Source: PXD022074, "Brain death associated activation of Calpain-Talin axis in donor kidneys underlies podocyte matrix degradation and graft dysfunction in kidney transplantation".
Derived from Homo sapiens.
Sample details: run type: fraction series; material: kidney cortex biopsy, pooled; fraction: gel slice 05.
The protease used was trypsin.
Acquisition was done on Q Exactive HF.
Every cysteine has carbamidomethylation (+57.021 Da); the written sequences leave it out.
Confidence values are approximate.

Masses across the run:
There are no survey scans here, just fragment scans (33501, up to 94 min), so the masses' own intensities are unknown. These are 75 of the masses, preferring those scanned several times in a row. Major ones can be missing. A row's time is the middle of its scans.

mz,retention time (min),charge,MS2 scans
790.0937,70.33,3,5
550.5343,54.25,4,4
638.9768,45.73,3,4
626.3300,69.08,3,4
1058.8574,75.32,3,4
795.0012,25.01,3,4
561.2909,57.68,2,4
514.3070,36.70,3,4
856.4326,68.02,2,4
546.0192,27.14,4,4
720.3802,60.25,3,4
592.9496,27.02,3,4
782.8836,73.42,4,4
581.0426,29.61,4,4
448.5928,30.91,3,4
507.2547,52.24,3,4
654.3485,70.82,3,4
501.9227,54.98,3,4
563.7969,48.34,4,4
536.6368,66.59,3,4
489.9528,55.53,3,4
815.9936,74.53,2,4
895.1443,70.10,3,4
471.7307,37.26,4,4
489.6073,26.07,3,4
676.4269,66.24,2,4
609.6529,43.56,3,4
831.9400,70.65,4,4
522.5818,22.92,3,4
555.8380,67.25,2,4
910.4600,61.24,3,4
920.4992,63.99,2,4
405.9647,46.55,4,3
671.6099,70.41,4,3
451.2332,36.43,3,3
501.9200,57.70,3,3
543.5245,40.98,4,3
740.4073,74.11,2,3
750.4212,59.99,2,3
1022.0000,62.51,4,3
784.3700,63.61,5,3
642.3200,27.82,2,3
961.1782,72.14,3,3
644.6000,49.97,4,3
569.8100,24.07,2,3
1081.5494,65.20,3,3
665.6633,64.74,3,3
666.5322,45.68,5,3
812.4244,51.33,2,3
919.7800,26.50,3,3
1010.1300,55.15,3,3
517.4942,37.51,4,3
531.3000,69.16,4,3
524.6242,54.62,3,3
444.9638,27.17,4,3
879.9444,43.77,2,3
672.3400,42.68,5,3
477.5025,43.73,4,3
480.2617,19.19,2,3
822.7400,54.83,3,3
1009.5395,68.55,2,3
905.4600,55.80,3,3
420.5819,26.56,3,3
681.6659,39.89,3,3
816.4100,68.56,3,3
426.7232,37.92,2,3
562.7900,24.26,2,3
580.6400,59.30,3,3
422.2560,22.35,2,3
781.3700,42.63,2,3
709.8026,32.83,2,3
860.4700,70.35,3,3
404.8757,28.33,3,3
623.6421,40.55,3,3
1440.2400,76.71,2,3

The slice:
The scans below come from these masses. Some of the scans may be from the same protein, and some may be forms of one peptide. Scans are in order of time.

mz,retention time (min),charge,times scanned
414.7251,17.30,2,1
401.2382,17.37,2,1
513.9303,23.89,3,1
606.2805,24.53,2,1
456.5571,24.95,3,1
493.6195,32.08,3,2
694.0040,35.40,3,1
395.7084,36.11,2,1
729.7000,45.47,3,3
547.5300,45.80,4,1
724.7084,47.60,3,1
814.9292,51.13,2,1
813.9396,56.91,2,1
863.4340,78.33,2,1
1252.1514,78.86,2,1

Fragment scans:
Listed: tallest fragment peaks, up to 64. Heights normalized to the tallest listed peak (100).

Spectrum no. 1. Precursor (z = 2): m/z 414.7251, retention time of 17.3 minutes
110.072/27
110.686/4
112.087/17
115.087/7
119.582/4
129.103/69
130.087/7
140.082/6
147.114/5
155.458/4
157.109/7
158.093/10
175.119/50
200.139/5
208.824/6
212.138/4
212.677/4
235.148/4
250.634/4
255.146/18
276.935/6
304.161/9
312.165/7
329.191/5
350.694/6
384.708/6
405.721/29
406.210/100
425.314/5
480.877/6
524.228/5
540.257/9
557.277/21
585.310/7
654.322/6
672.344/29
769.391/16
Call: RSQQGPR
Estimated probability: 98%
Ion assignments:
imm(R-NH3) 112.087
y1-H2O+ 157.109
y1-NH3+ 158.093
y1+ 175.119
b4++ 250.634
y2-NH3+ 255.146
y3-NH3+ 312.165
y3+ 329.191
p-H2O++ 405.721
p-NH3++ 406.210
b5-NH3+ 540.257
b5+ 557.277
y5+ 585.310
b6+ 654.322
y6+ 672.344

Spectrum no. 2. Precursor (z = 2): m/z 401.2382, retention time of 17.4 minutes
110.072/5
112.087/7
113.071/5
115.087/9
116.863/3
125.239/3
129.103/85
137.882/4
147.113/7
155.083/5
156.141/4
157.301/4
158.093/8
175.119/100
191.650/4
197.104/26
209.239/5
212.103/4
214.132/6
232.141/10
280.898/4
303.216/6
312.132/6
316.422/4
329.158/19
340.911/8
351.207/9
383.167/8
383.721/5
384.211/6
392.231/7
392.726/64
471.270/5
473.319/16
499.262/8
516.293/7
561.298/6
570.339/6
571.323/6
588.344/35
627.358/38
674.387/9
Call: GRDAVKR
Estimated probability: 90%
Ion assignments:
imm(R-NH3) 112.087
y1-NH3+ 158.093
y1+ 175.119
b2-NH3+ 197.104
b2+ 214.132
y2+ 303.216
b3-NH3+ 312.132
b3+ 329.158
b4-NH3+ 383.167
p-H2O++ 392.231
p-NH3++ 392.726
a5+ 471.270
y4+ 473.319
b5+ 499.262
y5-H2O+ 570.339
y5-NH3+ 571.323
y5+ 588.344
b6+ 627.358

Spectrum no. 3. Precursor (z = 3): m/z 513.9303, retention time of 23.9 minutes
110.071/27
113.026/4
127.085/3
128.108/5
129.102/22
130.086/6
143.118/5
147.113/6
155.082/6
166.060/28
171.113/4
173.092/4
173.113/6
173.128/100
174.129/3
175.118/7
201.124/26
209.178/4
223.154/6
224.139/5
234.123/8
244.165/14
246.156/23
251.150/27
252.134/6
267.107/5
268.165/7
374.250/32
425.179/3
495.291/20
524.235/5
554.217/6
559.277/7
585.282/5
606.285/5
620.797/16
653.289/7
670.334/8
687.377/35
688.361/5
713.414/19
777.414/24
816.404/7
Call: SIVATDHEPTDARK
Estimated probability: 90%
Ion assignments:
imm(H) 110.071
y1-H2O+ 129.102
y1-NH3+ 130.086
VA-CO internal 143.118
y1+ 147.113
AT-H2O internal 155.082
VA internal 171.113
AT internal 173.092
a2+ 173.128
a2+ iso1 174.129
b2+ 201.124
HE internal 267.107
y3+ 374.250
ATDH internal 425.179
y10++ 585.282
y11++ 620.797
y12++ 670.334
y6+ 687.377

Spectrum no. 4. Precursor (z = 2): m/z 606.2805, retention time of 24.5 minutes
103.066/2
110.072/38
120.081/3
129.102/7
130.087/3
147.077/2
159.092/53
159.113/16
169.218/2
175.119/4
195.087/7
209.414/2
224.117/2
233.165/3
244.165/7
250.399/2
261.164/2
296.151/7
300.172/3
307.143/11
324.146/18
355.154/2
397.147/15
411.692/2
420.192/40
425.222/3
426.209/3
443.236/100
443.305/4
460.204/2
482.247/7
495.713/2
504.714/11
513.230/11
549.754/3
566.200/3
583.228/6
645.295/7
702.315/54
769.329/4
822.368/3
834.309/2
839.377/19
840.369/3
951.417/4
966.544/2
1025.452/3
Call: SVWHGSDPNGR
Estimated probability: 99%
Ion assignments:
imm(H) 110.072
imm(W) 159.092
a2+ 159.113
y1+ 175.119
HG internal 195.087
WH-CO internal 296.151
WH internal 324.146
HGSD internal 397.147
y8++ 420.192
y4-NH3+ 426.209
y4+ 443.236
y9-NH3++ 504.714
y9++ 513.230
y6+ 645.295
y7+ 702.315
b7+ 769.329
y8+ 839.377
y9+ 1025.452

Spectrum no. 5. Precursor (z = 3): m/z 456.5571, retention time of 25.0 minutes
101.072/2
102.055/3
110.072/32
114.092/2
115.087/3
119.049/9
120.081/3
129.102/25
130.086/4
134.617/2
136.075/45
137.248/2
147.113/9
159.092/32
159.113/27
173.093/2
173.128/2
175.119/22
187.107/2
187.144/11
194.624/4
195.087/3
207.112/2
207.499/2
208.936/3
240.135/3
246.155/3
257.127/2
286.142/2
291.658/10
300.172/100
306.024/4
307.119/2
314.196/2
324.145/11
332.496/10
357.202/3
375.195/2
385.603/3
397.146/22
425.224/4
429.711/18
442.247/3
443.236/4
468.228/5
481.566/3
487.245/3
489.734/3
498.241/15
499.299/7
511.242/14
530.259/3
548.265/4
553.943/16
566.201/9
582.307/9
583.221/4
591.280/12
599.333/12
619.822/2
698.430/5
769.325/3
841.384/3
Against scan 4, this peptide measures about 156.10 Da heavier. The peaks in common include scan 4's b7+ and y1+. Moved by the same mass, divided by the ion's charge: that scan's y4+ to 599.333 (y5+ here), y8++ to 498.241 (y9++ here), y9++ to 591.280 (y10++ here).
Call: SVWHGSDPNGRR
Estimated probability: 99%
Ion assignments:
imm(H) 110.072
imm(W) 159.092
a2+ 159.113
y1+ 175.119
b2+ 187.107
y3++ 194.624
HG internal 195.087
y5-NH3++ 291.658
y5++ 300.172
y2-NH3+ 314.196
WH internal 324.145
y9+++ 332.496
HGSD internal 397.146
PNGR internal 425.224
y8++ 429.711
y9++ 498.241
y5-NH3+ 582.307
y10++ 591.280
y5+ 599.333
b7+ 769.325
y8-NH3+ 841.384

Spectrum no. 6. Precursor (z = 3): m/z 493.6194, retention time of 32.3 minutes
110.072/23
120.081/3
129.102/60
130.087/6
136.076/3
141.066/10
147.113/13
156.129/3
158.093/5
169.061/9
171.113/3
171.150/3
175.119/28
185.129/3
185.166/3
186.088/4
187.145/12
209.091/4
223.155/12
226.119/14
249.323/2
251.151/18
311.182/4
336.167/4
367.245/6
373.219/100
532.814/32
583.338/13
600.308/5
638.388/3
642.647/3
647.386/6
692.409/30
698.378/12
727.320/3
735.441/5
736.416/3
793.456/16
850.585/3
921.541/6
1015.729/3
Call: ANKTPLRPLDPTR
Estimated probability: 99%
Ion assignments:
a2+ 158.093
b2-NH3+ 169.061
y1+ 175.119
b2+ 186.088
PLR internal 367.245
y3+ 373.219
y9++ 532.814
y10++ 583.338
y11++ 647.386
PLRPLD internal 692.409
y6+ 698.378

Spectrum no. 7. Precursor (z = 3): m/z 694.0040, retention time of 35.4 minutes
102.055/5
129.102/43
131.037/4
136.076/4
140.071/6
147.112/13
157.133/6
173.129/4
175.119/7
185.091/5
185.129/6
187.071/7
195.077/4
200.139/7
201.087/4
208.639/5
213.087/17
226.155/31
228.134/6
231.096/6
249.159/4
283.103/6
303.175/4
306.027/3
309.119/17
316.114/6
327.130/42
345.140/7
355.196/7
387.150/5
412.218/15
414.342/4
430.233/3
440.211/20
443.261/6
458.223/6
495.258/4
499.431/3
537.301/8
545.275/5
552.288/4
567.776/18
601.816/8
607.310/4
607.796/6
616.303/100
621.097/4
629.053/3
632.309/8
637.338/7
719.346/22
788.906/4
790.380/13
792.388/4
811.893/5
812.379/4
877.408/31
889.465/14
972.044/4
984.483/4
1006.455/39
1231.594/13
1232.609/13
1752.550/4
Call: ETNLLYDPKESASSNQQR
Estimated probability: 99%
Ion assignments:
a1+ 102.055
imm(Y) 136.076
y1+ 175.119
NL-CO internal 200.139
b2-H2O+ 213.087
PK internal 226.155
NL internal 228.134
b2+ 231.096
y2+ 303.175
b3-H2O+ 327.130
b3+ 345.140
PKE internal 355.196
b4-H2O+ 440.211
b4+ 458.223
y4+ 545.275
y10++ 567.776
y11-NH3++ 607.796
y11++ 616.303
y5+ 632.309
y6+ 719.346
y7+ 790.380
y14++ 811.893
y8+ 877.408
y9+ 1006.455
y11+ 1231.594

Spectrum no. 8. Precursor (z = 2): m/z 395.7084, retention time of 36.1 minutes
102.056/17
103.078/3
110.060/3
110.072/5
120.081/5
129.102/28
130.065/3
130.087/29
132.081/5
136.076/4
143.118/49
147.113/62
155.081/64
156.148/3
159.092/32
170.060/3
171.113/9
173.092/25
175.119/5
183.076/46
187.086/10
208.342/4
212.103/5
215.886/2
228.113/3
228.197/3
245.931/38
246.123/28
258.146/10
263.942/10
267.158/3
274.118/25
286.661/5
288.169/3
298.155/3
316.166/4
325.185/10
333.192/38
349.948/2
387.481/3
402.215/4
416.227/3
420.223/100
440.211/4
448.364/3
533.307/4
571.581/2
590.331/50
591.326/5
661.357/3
Call: EAGLSWK
Estimated probability: 99%
Ion assignments:
a1+ 102.056
y1-H2O+ 129.102
y1-NH3+ 130.087
GL-CO internal 143.118
y1+ 147.113
imm(W) 159.092
GL internal 171.113
a2+ 173.092
b2-H2O+ 183.076
SW-CO internal 246.123
GLS internal 258.146
y4++ 267.158
SW internal 274.118
y5-H2O++ 286.661
y2-NH3+ 316.166
y2+ 333.192
y3-H2O+ 402.215
y3+ 420.223
b5-H2O+ 440.211
y4+ 533.307
y5+ 590.331

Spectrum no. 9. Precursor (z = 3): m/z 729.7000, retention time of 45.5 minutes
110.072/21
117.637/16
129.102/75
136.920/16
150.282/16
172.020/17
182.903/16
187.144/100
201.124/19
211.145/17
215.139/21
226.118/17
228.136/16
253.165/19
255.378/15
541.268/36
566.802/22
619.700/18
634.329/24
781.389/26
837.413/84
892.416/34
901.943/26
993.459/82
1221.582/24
Call: IRDPNQGGKDITEEIMSGAR
Estimated probability: 90%
Ion assignments:
b2-NH3+ 253.165
b10++ 541.268
y6+ 634.329
b7+ 781.389
y8+ 892.416
y17++ 901.943
y9+ 993.459
y11+ 1221.582

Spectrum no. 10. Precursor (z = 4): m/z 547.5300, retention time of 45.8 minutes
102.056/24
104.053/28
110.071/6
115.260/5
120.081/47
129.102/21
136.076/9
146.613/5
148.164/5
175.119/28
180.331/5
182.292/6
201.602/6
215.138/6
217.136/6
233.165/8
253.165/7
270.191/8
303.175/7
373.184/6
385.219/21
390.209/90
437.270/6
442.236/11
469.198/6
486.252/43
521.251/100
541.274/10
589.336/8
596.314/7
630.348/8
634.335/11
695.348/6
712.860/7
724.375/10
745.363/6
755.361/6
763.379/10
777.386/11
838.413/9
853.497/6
Call: IRDPNQGGKDITEEIMSGAR
Estimated probability: 90%
Ion assignments:
imm(E) 102.056
imm(M) 104.053
y1+ 175.119
IT internal 215.138
b2-NH3+ 253.165
b2+ 270.191
y3+ 303.175
y4-NH3+ 373.184
b3+ 385.219
y4+ 390.209
y5+ 521.251
b10++ 541.274
b5+ 596.314
y6+ 634.335
b13++ 712.860
b6+ 724.375
y7-H2O+ 745.363
y7+ 763.379
b14++ 777.386
b8+ 838.413

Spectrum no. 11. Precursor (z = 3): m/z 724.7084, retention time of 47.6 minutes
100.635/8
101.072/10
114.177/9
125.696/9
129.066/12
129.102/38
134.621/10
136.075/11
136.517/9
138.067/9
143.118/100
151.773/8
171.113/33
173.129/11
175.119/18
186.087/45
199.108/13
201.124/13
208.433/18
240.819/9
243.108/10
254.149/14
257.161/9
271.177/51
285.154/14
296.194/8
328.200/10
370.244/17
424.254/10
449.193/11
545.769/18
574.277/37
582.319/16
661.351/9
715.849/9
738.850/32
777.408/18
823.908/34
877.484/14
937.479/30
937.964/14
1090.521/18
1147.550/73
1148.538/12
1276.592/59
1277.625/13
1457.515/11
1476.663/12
Call: GAGIGGLGITVEGPSESKINCR
Estimated probability: 99%
Ion assignments:
a2+ 101.072
b2+ 129.066
GI-CO internal 143.118
GI internal 171.113
TV-CO internal 173.129
y1+ 175.119
b3+ 186.087
TV internal 201.124
GIGG internal 285.154
y3+ 449.193
y9++ 545.769
y10++ 574.277
y13++ 738.850
y6+ 777.408
y15++ 823.908
y18++ 937.479
y9+ 1090.521
y10+ 1147.550
y11+ 1276.592

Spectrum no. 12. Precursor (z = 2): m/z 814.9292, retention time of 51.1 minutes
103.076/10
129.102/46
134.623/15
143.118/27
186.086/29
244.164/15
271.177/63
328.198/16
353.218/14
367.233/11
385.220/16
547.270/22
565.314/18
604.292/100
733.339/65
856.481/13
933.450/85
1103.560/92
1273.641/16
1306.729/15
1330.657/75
Relative to scan 11, this peptide measures about 543.26 Da lighter. Shared peaks include scan 11's b3+. Moved by the same mass: that scan's y9+ to 547.270 (y5+ here), y10+ to 604.292 (y6+ here), y11+ to 733.339 (y7+ here).
Call: GAGIGGLGITVEGPSESK
Estimated probability: 90%
Ion assignments:
y1-H2O+ 129.102
b3+ 186.086
y5+ 547.270
b8-H2O+ 565.314
y6+ 604.292
y7+ 733.339
y9+ 933.450
y11+ 1103.560
y13+ 1273.641

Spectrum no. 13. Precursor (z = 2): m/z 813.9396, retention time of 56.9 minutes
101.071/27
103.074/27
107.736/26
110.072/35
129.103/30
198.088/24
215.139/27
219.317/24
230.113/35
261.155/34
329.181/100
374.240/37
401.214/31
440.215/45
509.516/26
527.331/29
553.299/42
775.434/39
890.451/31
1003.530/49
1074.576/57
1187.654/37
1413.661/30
Call: (-17.03)-QVTQLAIDTEERLK
Estimated probability: 90%
Ion assignments:
imm(Q) 101.071
y1-H2O+ 129.103
VTQ internal 329.181
b4+ 440.215
y4-H2O+ 527.331
b5+ 553.299
y6+ 775.434
y7+ 890.451
y8+ 1003.530
y9+ 1074.576
y10+ 1187.654

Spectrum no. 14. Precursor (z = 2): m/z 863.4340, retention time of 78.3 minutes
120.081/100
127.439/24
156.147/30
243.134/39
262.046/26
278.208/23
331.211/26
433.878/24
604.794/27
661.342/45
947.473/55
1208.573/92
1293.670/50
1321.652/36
Call: NTIREWFFNLLESG
Estimated probability: 60%
Ion assignments:
imm(F) 120.081
LE internal 243.134
b9++ 604.794
b10++ 661.342
b7+ 947.473
b9+ 1208.573
a10+ 1293.670
b10+ 1321.652

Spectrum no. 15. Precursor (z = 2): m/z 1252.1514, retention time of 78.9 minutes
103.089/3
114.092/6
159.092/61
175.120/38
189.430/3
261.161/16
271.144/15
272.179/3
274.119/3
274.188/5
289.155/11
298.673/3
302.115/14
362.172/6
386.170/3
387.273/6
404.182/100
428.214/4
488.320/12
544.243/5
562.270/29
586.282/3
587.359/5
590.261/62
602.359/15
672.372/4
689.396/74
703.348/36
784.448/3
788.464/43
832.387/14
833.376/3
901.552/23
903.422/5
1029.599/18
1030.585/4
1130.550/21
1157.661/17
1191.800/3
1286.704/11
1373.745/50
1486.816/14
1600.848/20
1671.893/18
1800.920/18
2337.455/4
Call: (+42.01)-VFDWIEANLSEQQIVSNTLVR
Estimated probability: 90%
Ion assignments:
a1+ 114.092
imm(W) 159.092
y1+ 175.120
a2+ 261.161
b2-H2O+ 271.144
DW-CO internal 274.119
y2+ 274.188
b2+ 289.155
DW internal 302.115
b3-H2O+ 386.170
y3+ 387.273
b3+ 404.182
IEAN internal 428.214
y4+ 488.320
DWIE internal 544.243
a4+ 562.270
b4+ 590.261
y5+ 602.359
y6-NH3+ 672.372
y6+ 689.396
b5+ 703.348
y7+ 788.464
b6+ 832.387
y8+ 901.552
b7+ 903.422
y9+ 1029.599
b9+ 1130.550
y10+ 1157.661
y11+ 1286.704
y12+ 1373.745
y13+ 1486.816
y14+ 1600.848
y15+ 1671.893
y16+ 1800.920

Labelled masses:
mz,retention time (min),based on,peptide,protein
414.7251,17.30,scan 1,RSQQGPR,EIF4G1
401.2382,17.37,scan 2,GRDAVKR,EIF4G1
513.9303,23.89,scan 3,SIVATDHEPTDARK,ENPEP
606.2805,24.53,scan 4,SVWHGSDPNGR,COL18A1
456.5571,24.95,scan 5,SVWHGSDPNGRR,COL18A1
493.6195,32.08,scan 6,ANKTPLRPLDPTR,EIF4G1
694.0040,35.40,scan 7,ETNLLYDPKESASSNQQR,ENPEP
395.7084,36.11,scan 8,EAGLSWK,EIF4G1
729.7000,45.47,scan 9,IRDPNQGGKDITEEIMSGAR,EIF4G1
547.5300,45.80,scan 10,IRDPNQGGKDITEEIMSGAR,EIF4G1
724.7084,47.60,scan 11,GAGIGGLGITVEGPSESKINCR,FLNB
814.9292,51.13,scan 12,GAGIGGLGITVEGPSESK,FLNB
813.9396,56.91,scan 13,(-17.03)-QVTQLAIDTEERLK,EIF4G1
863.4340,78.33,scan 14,NTIREWFFNLLESG (uncertain),"ENPEP, if the peptide is right"
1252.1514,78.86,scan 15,(+42.01)-VFDWIEANLSEQQIVSNTLVR,EIF4G1

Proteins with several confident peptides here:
- Scans 1, 2, 6, 8, 9, 10, 13 and 15: 7 peptides of Eukaryotic translation initiation factor 4 gamma 1 (EIF4G1, Q04637). These scans cover residues 182-201, 644-656, 703-709, 782-795, 1217-1223, 1398-1404 and 1460-1480 of its 1599 residues.
- Scans 3 and 7: 2 peptides of Glutamyl aminopeptidase (ENPEP, Q07075). These scans cover residues 216-229 and 369-386 of its 957 residues. Scan 14 may belong here too.
- Scans 4 and 5: 2 peptides of Collagen alpha-1(XVIII) chain (COL18A1, P39060). These scans cover residues 1689-1700 of its 1754 residues.
- Scans 11 and 12: 2 peptides of Filamin-B (FLNB, O75369). These scans cover residues 1355-1376 of its 2602 residues.